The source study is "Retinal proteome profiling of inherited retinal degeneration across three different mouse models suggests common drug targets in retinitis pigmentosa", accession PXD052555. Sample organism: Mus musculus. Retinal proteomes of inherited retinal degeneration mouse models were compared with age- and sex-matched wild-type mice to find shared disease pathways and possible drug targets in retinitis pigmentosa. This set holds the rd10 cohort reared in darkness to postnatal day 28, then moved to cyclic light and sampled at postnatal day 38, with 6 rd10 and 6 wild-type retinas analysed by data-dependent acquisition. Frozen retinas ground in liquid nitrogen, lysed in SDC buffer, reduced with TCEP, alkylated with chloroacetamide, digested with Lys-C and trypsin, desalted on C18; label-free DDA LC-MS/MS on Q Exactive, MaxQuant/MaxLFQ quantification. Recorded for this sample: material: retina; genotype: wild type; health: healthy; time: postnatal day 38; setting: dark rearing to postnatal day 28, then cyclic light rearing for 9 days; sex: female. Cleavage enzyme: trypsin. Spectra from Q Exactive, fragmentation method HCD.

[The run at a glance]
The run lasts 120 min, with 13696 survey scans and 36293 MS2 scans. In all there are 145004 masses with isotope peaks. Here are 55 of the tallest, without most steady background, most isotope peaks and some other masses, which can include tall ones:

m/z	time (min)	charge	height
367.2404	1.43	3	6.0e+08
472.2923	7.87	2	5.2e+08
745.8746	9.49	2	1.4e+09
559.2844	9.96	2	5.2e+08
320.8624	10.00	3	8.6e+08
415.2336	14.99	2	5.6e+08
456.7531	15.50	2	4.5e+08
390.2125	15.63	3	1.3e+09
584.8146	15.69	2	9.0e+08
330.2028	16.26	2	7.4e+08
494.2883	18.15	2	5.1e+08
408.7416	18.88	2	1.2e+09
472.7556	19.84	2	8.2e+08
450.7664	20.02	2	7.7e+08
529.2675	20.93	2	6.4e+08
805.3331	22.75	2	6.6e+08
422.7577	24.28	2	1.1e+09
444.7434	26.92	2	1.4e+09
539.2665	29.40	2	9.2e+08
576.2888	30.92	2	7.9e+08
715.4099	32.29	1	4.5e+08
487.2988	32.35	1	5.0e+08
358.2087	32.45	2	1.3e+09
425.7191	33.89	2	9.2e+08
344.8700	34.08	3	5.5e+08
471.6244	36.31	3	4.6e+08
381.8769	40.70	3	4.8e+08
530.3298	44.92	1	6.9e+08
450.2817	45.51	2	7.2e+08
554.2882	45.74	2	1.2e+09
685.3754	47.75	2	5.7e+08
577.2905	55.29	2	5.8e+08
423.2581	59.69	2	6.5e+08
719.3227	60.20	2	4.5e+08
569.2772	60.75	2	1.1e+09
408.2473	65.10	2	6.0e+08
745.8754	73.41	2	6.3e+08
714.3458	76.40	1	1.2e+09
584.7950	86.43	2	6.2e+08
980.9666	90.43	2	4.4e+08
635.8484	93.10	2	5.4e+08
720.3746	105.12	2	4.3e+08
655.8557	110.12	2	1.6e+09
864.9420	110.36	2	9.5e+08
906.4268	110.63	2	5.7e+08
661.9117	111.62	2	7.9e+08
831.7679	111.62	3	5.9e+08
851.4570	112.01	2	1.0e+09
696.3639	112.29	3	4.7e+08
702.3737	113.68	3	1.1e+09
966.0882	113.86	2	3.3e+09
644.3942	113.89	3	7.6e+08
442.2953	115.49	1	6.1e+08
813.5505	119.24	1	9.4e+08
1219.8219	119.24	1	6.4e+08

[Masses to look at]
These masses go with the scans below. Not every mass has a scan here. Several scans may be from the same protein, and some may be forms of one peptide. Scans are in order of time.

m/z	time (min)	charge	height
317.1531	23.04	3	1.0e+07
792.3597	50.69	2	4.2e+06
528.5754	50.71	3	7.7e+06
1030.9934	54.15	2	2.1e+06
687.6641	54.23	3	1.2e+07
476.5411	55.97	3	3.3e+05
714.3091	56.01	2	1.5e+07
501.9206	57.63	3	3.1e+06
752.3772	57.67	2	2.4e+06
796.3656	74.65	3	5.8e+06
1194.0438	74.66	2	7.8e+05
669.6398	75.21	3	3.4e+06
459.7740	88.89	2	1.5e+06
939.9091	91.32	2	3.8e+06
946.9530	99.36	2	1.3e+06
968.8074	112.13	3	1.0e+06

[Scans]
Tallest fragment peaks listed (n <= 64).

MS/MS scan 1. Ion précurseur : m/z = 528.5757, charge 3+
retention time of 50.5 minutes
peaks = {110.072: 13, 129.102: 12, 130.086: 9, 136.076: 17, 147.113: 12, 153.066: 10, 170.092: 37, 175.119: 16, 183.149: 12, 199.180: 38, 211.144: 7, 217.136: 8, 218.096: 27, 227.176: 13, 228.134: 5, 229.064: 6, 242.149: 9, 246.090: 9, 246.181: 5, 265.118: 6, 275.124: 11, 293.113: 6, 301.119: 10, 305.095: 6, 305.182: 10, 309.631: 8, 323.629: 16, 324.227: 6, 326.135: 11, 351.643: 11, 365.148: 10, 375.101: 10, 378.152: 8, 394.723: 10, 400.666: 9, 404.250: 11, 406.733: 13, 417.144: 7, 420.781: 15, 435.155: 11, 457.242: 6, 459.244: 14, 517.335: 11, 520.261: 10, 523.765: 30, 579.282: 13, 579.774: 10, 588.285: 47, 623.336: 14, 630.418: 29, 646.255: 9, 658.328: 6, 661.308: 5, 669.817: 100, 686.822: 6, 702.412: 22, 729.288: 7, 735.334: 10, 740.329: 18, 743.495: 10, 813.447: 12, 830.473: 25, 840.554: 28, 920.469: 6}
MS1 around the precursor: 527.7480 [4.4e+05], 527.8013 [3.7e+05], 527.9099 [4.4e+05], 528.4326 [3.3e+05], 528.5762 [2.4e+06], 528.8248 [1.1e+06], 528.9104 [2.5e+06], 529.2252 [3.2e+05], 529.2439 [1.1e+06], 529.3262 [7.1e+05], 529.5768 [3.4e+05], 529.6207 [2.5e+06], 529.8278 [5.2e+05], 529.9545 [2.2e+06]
Rank 1: NMYEEEINETRR 99%
Protein: Lamin-B1 (Lmnb1, P14733)
Identified fragments: 175.119 = y1, 394.723 = y6++, 459.244 = y7++, 523.765 = y8++, 588.285 = y9++, 669.817 = y10++, 735.334 = y11++, 246.090 = b2, 658.328 = y5-NH3, 579.282 = y9-H2O++, 579.774 = y9-NH3++, 661.308 = y10-NH3++, 229.064 = b2-NH3, 218.096 = a2, 136.076 = immonium Y

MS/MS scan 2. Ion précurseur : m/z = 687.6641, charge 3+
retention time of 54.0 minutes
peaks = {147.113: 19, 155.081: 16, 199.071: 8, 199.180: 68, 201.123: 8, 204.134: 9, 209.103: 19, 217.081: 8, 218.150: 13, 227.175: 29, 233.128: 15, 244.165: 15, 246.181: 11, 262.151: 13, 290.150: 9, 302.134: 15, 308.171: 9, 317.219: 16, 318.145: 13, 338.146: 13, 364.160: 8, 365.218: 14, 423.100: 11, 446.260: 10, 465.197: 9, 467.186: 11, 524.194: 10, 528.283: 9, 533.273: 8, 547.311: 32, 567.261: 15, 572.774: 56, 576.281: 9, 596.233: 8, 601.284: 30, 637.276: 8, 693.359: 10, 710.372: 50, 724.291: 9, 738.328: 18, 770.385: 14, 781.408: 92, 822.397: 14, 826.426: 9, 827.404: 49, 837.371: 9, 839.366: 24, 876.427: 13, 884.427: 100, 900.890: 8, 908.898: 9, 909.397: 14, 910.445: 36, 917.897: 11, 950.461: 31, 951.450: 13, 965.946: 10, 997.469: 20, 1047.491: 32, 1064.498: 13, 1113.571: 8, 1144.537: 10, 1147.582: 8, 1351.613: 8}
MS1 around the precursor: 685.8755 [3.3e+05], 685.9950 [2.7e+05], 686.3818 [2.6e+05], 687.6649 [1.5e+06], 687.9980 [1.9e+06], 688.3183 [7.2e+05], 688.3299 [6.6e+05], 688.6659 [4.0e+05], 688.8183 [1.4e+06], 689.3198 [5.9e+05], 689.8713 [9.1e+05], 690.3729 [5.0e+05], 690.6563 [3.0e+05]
Rank 1: LLEAHEEQNSEAYTEAVK 99%
Protein: Beta-soluble NSF attachment protein (Napb, P28663)
Identified fragments: 147.113 = y1, 246.181 = y2, 317.219 = y3, 446.260 = y4, 547.311 = y5, 710.372 = y6, 781.408 = y7, 910.445 = y8, 997.469 = y9, 917.897 = y16++, 227.175 = b2, 693.359 = b6, 822.397 = b7, 950.461 = b8, 1064.498 = b9, 1351.613 = b12, 908.898 = y16-H2O++, 909.397 = y16-NH3++, 965.946 = y17-NH3++, 567.261 = b10-H2O++, 199.180 = a2, 199.071 = SE-H2O internal, 209.103 = AH internal, 217.081 = SE internal, 302.134 = TEA internal, 338.146 = EAH internal, 465.197 = EAYT internal, 467.186 = EAHE internal

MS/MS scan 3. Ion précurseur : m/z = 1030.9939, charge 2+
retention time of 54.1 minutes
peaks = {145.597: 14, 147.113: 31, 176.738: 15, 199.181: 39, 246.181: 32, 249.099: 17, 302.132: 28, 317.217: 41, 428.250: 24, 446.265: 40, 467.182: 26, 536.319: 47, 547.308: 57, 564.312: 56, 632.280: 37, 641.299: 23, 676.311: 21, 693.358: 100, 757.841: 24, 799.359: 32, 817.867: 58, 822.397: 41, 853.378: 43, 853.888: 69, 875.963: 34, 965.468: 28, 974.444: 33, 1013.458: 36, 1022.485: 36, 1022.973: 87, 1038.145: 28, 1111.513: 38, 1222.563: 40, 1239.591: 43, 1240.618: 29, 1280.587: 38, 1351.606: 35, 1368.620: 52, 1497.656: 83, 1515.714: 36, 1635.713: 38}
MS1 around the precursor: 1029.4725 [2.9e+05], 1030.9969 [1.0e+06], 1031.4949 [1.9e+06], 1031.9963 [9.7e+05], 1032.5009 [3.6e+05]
Same neutral mass as scan 2, in a different charge state and at about the same time. Recurring here: that scan's b6, b7, b12, y1, y2, y3, y4 and y5.
Rank 1: LLEAHEEQNSEAYTEAVK 99%
Protein: Beta-soluble NSF attachment protein (Napb, P28663)
Identified fragments: 147.113 = y1, 246.181 = y2, 317.217 = y3, 446.265 = y4, 547.308 = y5, 1111.513 = y10, 1239.591 = y11, 1368.620 = y12, 1497.656 = y13, 817.867 = y14++, 853.378 = y15++, 974.444 = y17++, 564.312 = b5, 693.358 = b6, 822.397 = b7, 1280.587 = b11, 1351.606 = b12, 676.311 = b12++, 757.841 = b13++, 428.250 = y4-H2O, 1222.563 = y11-NH3, 632.280 = b11-NH3++, 799.359 = b14-H2O++, 199.181 = a2, 536.319 = a5, 1022.485 = p-NH3++, 302.132 = TEA internal

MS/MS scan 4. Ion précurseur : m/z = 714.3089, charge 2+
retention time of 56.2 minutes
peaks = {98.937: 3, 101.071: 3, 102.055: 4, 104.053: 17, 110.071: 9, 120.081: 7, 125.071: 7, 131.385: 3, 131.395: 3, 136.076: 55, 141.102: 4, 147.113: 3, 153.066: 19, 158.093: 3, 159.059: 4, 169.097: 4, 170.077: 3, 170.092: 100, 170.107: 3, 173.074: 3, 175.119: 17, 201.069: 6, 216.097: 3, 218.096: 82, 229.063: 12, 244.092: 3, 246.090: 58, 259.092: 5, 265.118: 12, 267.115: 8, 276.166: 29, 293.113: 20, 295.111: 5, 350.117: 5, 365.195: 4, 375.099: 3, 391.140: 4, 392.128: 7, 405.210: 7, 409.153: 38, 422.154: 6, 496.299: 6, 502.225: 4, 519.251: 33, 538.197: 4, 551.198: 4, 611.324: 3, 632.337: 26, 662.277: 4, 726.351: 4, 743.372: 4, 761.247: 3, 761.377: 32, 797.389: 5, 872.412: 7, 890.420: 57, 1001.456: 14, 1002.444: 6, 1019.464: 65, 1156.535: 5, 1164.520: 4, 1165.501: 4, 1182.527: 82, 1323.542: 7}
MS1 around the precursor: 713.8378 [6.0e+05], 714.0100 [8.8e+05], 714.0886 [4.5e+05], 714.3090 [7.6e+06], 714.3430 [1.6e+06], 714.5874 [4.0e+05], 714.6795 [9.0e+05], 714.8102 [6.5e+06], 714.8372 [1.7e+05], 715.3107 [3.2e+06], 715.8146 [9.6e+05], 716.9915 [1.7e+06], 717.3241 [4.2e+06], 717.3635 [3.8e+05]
Rank 1: NMYEEEINETR 99%
Protein: Lamin-B1 (Lmnb1, P14733)
Identified fragments: 175.119 = y1, 276.166 = y2, 405.210 = y3, 519.251 = y4, 632.337 = y5, 761.377 = y6, 890.420 = y7, 1019.464 = y8, 1182.527 = y9, 246.090 = b2, 409.153 = b3, 538.197 = b4, 158.093 = y1-NH3, 502.225 = y4-NH3, 743.372 = y6-H2O, 872.412 = y7-H2O, 1001.456 = y8-H2O, 1002.444 = y8-NH3, 1164.520 = y9-H2O, 1165.501 = y9-NH3, 229.063 = b2-NH3, 391.140 = b3-H2O, 392.128 = b3-NH3, 218.096 = a2, 216.097 = NE-CO internal, 244.092 = NE internal, 259.092 = EE internal, 265.118 = YE-CO internal, 267.115 = MY-CO internal, 293.113 = YE internal, 295.111 = MY internal, 422.154 = YEE internal, 551.198 = YEEE internal, 102.055 = immonium E, 104.053 = immonium M, 136.076 = immonium Y
Likely also present: NLHQSGFSLSGSQADDHIAR, 3+, precursor 714.01. Ions: 365.195 = b3, 496.299 = y4, 611.324 = y5, 726.351 = y6, 797.389 = y7, 1156.535 = y11

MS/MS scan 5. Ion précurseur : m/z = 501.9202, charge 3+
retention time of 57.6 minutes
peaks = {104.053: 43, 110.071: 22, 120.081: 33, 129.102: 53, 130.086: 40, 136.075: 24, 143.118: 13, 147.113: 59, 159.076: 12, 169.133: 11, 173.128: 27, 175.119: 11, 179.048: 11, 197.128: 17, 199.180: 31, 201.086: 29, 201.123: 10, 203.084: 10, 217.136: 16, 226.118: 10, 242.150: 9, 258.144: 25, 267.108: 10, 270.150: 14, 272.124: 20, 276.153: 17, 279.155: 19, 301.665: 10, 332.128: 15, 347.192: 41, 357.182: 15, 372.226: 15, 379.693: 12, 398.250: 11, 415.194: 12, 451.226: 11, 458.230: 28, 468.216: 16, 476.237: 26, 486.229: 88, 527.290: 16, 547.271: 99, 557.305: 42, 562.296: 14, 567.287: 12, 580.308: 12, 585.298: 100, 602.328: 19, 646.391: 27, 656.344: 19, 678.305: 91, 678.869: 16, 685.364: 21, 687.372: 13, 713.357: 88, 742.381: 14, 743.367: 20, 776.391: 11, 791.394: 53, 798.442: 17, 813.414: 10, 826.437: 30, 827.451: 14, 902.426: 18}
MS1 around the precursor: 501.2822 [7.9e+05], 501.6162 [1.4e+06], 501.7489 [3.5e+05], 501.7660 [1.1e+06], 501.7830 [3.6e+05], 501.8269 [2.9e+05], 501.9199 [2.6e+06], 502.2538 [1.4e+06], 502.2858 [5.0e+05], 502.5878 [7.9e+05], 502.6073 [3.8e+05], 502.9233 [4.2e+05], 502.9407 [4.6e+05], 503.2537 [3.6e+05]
Rank 1: EREAVQLMAEAEK 99%
Protein: Beta-soluble NSF attachment protein (Napb, P28663)
Identified fragments: 147.113 = y1, 276.153 = y2, 347.192 = y3, 476.237 = y4, 547.271 = y5, 678.305 = y6, 791.394 = y7, 415.194 = b3, 486.229 = b4, 585.298 = b5, 713.357 = b6, 357.182 = b6++, 826.437 = b7, 129.102 = y1-H2O, 130.086 = y1-NH3, 258.144 = y2-H2O, 902.426 = y8-NH3, 451.226 = y8-H2O++, 468.216 = b4-H2O, 567.287 = b5-H2O, 557.305 = a5, 685.364 = a6, 798.442 = a7, 201.086 = EA internal, 203.084 = MA internal, 242.150 = QL internal, 272.124 = AEA internal, 332.128 = MAE internal, 104.053 = immonium M

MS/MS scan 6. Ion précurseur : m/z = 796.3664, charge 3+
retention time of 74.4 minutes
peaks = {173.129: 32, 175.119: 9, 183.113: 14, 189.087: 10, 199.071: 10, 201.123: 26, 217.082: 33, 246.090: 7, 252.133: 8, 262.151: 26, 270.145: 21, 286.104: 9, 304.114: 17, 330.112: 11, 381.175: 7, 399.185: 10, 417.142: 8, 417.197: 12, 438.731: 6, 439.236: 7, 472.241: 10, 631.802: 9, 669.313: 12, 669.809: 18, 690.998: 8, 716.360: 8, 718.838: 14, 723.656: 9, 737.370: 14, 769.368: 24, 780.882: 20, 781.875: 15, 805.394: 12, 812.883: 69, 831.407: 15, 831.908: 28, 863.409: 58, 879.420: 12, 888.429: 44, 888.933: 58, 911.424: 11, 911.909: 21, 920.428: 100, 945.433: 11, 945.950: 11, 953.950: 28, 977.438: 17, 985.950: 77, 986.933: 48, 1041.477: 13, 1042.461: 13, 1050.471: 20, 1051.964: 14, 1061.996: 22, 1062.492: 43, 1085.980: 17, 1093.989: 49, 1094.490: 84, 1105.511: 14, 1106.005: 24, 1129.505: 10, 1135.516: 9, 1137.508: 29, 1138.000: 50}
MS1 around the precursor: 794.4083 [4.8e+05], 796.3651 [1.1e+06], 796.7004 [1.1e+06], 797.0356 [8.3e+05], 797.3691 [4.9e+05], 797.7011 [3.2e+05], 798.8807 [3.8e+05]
Rank 1: LSSEMNTSTVNSAREELM[+15.9949]ESR 99%
Protein: Lamin-B1 (Lmnb1, P14733)
Identified fragments: 175.119 = y1, 262.151 = y2, 669.313 = y11++, 718.838 = y12++, 769.368 = y13++, 812.883 = y14++, 863.409 = y15++, 920.428 = y16++, 985.950 = y17++, 1093.989 = y19++, 1137.508 = y20++, 201.123 = b2, 417.197 = b4, 1050.471 = b10, 716.360 = y6-CH4SO, 737.370 = y13-CH4SO++, 780.882 = y14-CH4SO++, 831.407 = y15-CH4SO++, 888.429 = y16-CH4SO++, 911.424 = y16-H2O++, 911.909 = y16-NH3++, 953.950 = y17-CH4SO++, 977.438 = y17-NH3++, 1041.477 = y18-H2O++, 183.113 = b2-H2O, 270.145 = b3-H2O, 399.185 = b4-H2O, 173.129 = a2, 189.087 = TS internal, 199.071 = SE-H2O internal, 217.082 = SE internal, 246.090 = MN internal, 286.104 = SSE-H2O internal, 304.114 = SSE internal, 669.809 = y11++ M+1, 831.908 = y15-CH4SO++ M+1, 888.933 = y16-CH4SO++ M+1, 1094.490 = y19++ M+1, 1138.000 = y20++ M+1

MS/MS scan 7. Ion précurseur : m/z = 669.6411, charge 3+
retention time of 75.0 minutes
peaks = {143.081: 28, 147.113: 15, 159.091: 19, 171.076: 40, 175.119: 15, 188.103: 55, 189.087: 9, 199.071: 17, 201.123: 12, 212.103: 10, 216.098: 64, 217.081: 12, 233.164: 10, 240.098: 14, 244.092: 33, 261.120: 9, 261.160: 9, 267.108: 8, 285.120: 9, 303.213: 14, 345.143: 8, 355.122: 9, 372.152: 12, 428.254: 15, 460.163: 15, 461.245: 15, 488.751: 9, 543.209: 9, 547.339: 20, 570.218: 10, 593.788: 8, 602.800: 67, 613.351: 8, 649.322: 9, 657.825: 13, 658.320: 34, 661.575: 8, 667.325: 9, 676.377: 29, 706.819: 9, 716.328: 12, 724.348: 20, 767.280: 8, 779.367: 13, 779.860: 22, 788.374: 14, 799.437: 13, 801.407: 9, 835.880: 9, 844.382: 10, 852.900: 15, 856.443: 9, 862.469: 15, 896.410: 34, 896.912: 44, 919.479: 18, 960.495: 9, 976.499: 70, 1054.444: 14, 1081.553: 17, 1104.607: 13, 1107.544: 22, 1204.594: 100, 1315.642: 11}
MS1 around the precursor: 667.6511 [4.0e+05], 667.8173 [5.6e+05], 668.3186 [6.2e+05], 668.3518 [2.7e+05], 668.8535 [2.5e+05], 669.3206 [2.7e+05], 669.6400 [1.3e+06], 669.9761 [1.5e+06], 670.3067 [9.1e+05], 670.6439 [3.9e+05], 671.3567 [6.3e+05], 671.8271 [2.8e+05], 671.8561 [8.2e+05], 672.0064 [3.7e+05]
Rank 1: NTSEQDQPMGGWEMIRK 99%
Protein: Lamin-B1 (Lmnb1, P14733)
Identified fragments: 147.113 = y1, 303.213 = y2, 547.339 = y4, 676.377 = y5, 862.469 = y6, 919.479 = y7, 976.499 = y8, 488.751 = y8++, 1107.544 = y9, 1204.594 = y10, 602.800 = y10++, 724.348 = y12++, 788.374 = y13++, 852.900 = y14++, 896.410 = y15++, 216.098 = b2, 657.825 = y11-H2O++, 658.320 = y11-NH3++, 779.367 = y13-H2O++, 779.860 = y13-NH3++, 844.382 = y14-NH3++, 199.071 = b2-NH3, 285.120 = b3-H2O, 543.209 = b5-NH3, 188.103 = a2, 171.076 = TS-H2O internal, 189.087 = TS internal, 217.081 = SE internal, 244.092 = QD internal, 345.143 = SEQ internal, 372.152 = QDQ internal, 460.163 = SEQD internal, 159.091 = immonium W, 896.912 = y15++ M+1

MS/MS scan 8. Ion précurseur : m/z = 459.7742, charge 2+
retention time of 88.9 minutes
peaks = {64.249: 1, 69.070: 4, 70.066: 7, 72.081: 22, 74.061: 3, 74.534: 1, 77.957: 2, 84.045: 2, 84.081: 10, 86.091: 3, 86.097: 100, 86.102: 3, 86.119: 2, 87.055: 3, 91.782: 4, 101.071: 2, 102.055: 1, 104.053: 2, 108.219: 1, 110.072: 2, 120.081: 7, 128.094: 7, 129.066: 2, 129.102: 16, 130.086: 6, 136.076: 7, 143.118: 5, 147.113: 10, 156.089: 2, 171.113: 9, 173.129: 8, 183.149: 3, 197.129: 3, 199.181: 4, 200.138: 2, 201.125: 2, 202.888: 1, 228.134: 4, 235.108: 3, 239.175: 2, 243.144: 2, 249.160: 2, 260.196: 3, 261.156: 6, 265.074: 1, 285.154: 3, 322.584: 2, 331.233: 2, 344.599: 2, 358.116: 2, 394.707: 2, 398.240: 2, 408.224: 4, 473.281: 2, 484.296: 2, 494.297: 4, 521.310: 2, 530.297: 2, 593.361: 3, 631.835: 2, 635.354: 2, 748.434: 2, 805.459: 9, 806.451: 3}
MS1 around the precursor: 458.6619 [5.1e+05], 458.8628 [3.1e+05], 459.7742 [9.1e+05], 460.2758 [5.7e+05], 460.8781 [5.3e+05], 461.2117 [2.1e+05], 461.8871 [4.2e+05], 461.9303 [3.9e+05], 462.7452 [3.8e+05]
Rank 1: IGLNLFNK 99%
Protein: IQ motif and SEC7 domain-containing protein 1 (Iqsec1, Q8R0S2) (or a close relative)
Identified fragments: 147.113 = y1, 261.156 = y2, 408.224 = y3, 521.310 = y4, 635.354 = y5, 748.434 = y6, 805.459 = y7, 171.113 = b2, 398.240 = b4, 129.102 = y1-H2O, 130.086 = y1-NH3, 243.144 = y2-H2O, 494.297 = b5-NH3, 143.118 = a2, 200.138 = LN-CO internal, 228.134 = LN internal, 285.154 = GLN internal, 84.081 = immonium K-NH3, 86.097 = immonium L/I, 87.055 = immonium N, 120.081 = immonium F

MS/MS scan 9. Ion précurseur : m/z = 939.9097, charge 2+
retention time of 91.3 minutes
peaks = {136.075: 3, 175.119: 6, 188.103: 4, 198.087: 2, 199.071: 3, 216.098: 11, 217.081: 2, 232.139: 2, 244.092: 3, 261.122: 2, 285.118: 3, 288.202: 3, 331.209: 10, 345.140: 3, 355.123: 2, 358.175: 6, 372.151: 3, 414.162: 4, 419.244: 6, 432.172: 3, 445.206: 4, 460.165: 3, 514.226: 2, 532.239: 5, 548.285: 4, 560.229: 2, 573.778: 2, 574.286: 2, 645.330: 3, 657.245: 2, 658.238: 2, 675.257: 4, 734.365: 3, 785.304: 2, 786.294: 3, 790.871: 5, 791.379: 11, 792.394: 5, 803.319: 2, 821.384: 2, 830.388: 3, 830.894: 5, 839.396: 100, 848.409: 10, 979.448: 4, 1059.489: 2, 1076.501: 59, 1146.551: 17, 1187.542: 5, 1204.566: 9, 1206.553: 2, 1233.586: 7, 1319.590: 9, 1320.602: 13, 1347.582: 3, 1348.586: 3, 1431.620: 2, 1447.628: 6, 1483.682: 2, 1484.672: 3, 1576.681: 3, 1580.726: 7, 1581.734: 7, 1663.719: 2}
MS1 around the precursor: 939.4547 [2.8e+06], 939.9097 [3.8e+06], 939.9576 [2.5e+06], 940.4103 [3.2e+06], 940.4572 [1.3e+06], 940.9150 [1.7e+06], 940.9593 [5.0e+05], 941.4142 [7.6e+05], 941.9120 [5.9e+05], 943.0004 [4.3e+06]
Relative to scan 7, this peptide measures about 128.10 Da lighter. Shared peaks include scan 7's b2. Shifted by that mass: scan 7's y2 to 175.119 (y1 here), y4 to 419.244 (y3 here), y5 to 548.285 (y4 here), y6 to 734.365 (y5 here), y7 to 791.379 (y6 here).
Rank 1: NTSEQDQPMGGWEMIR 99%
Protein: Lamin-B1 (Lmnb1, P14733)
Identified fragments: 175.119 = y1, 288.202 = y2, 419.244 = y3, 548.285 = y4, 734.365 = y5, 791.379 = y6, 848.409 = y7, 979.448 = y8, 1076.501 = y9, 1204.566 = y10, 1319.590 = y11, 1576.681 = y13, 1663.719 = y14, 216.098 = b2, 432.172 = b4, 560.229 = b5, 675.257 = b6, 803.319 = b7, 1187.542 = y10-NH3, 198.087 = b2-H2O, 199.071 = b2-NH3, 285.118 = b3-H2O, 414.162 = b4-H2O, 657.245 = b6-H2O, 658.238 = b6-NH3, 785.304 = b7-H2O, 786.294 = b7-NH3, 188.103 = a2, 532.239 = a5, 217.081 = SE internal, 244.092 = QD internal, 345.140 = SEQ internal, 372.151 = QDQ internal, 460.165 = SEQD internal, 1320.602 = y11 M+1
Likely also present: LSPPYSSPQEFAQDVGR, 2+, precursor 939.46. Ions: 232.139 = y2, 331.209 = y3, 645.330 = y6, 792.394 = y7, 1146.551 = y10, 1233.586 = y11, 1483.682 = y13, 1580.726 = y14

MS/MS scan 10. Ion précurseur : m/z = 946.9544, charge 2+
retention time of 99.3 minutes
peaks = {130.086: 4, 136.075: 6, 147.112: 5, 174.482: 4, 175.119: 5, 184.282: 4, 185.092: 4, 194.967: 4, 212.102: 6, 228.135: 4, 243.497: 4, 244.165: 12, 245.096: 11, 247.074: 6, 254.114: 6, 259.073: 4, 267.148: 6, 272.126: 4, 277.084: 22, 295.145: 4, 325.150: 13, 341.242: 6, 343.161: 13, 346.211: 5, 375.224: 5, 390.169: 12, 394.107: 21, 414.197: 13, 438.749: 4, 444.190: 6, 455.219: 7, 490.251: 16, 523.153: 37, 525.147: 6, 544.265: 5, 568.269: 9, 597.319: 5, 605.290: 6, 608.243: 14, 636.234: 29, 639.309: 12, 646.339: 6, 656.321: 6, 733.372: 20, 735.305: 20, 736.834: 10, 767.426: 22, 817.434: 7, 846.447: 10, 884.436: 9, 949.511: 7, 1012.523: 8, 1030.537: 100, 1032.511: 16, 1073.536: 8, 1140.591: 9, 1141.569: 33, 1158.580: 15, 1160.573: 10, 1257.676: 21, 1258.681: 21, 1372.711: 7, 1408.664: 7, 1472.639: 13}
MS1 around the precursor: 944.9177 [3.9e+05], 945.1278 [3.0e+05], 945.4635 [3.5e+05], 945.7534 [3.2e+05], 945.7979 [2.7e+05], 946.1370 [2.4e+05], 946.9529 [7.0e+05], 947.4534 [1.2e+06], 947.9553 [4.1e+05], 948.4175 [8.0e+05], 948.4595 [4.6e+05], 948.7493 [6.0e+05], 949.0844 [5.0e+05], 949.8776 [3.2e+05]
Rank 1: DMM[+15.9949]ELVQPSISGVDLDK 95%
Protein: Secretagogin (Scgn, Q91WD9)
Identified fragments: 147.112 = y1, 375.224 = y3, 490.251 = y4, 646.339 = y6, 733.372 = y7, 846.447 = y8, 1030.537 = y10, 1158.580 = y11, 1257.676 = y12, 247.074 = b2, 394.107 = b3, 523.153 = b4, 636.234 = b5, 735.305 = b6, 130.086 = y1-NH3, 1012.523 = y10-H2O, 1140.591 = y11-H2O, 1141.569 = y11-NH3, 608.243 = a5, 185.092 = PS internal, 228.135 = VQ internal, 259.073 = M[+15.9949]E-H2O internal, 272.126 = GVD internal, 277.084 = M[+15.9949]E internal, 390.169 = M[+15.9949]EL internal, 1258.681 = y12 M+1

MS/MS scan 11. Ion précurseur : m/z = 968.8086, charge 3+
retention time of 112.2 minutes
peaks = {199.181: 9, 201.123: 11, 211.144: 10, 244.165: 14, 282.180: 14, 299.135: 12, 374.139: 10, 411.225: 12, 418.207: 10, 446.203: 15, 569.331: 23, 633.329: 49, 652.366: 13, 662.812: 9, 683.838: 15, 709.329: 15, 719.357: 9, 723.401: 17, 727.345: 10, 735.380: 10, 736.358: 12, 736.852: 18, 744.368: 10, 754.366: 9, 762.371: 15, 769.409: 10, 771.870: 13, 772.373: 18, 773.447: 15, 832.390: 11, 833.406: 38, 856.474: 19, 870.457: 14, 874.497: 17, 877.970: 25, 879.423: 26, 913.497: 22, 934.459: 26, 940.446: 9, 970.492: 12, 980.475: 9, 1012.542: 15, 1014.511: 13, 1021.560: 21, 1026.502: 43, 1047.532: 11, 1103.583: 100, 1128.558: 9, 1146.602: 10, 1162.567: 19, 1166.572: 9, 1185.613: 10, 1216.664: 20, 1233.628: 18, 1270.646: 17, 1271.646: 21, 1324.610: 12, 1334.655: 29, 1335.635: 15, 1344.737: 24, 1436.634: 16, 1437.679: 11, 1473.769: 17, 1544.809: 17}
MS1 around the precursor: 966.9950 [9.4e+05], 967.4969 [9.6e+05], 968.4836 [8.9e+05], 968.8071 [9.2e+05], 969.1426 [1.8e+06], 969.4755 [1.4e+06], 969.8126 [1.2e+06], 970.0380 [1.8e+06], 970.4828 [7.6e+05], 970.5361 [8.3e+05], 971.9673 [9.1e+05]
Rank 1: GETHQGVGLFPSNFVTADLTAEPEM[+15.9949]IK 90%
Protein: Signal transducing adapter molecule 1 (Stam, P70297)
Identified fragments: 633.329 = y5, 762.371 = y6, 833.406 = y7, 934.459 = y8, 1047.532 = y9, 1162.567 = y10, 1334.655 = y12, 709.329 = b7, 879.423 = b9, 1026.502 = b10, 1324.610 = b13, 662.812 = b13++, 736.358 = b14++, 569.331 = y5-CH4SO, 744.368 = y6-H2O, 769.409 = y7-CH4SO, 870.457 = y8-CH4SO, 1270.646 = y12-CH4SO, 727.345 = b14-H2O++, 299.135 = PSN internal, 374.139 = PEM[+15.9949] internal, 446.203 = FPSN internal, 1271.646 = y12-CH4SO M+1

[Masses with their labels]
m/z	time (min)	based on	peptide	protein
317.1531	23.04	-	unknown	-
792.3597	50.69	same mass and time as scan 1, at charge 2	NMYEEEINETRR	Lmnb1
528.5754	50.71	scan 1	NMYEEEINETRR	Lmnb1
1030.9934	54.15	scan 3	LLEAHEEQNSEAYTEAVK	Napb
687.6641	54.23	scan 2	LLEAHEEQNSEAYTEAVK	Napb
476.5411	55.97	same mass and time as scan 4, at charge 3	NMYEEEINETR	Lmnb1
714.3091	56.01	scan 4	NMYEEEINETR	Lmnb1
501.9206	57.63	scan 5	EREAVQLMAEAEK	Napb
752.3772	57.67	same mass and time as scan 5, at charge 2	EREAVQLMAEAEK	Napb
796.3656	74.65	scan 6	LSSEMNTSTVNSAREELM[+15.9949]ESR	Lmnb1
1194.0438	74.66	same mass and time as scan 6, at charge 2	LSSEMNTSTVNSAREELM[+15.9949]ESR	Lmnb1
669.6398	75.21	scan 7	NTSEQDQPMGGWEMIRK	Lmnb1
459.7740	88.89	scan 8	IGLNLFNK	Iqsec1 (or a close relative)
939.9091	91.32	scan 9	NTSEQDQPMGGWEMIR	Lmnb1
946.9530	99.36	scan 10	DMM[+15.9949]ELVQPSISGVDLDK	Scgn
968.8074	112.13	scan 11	GETHQGVGLFPSNFVTADLTAEPEM[+15.9949]IK	Stam

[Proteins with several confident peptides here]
- Scans 1, 4, 6, 7 and 9: 5 peptides of Lamin-B1 (Lmnb1, P14733). These scans cover residues 211-222, 278-298 and 459-475 of its 588 residues.
- Scans 2, 3 and 5: 2 peptides of Beta-soluble NSF attachment protein (Napb, P28663). These scans cover residues 7-19 and 247-264 of its 298 residues.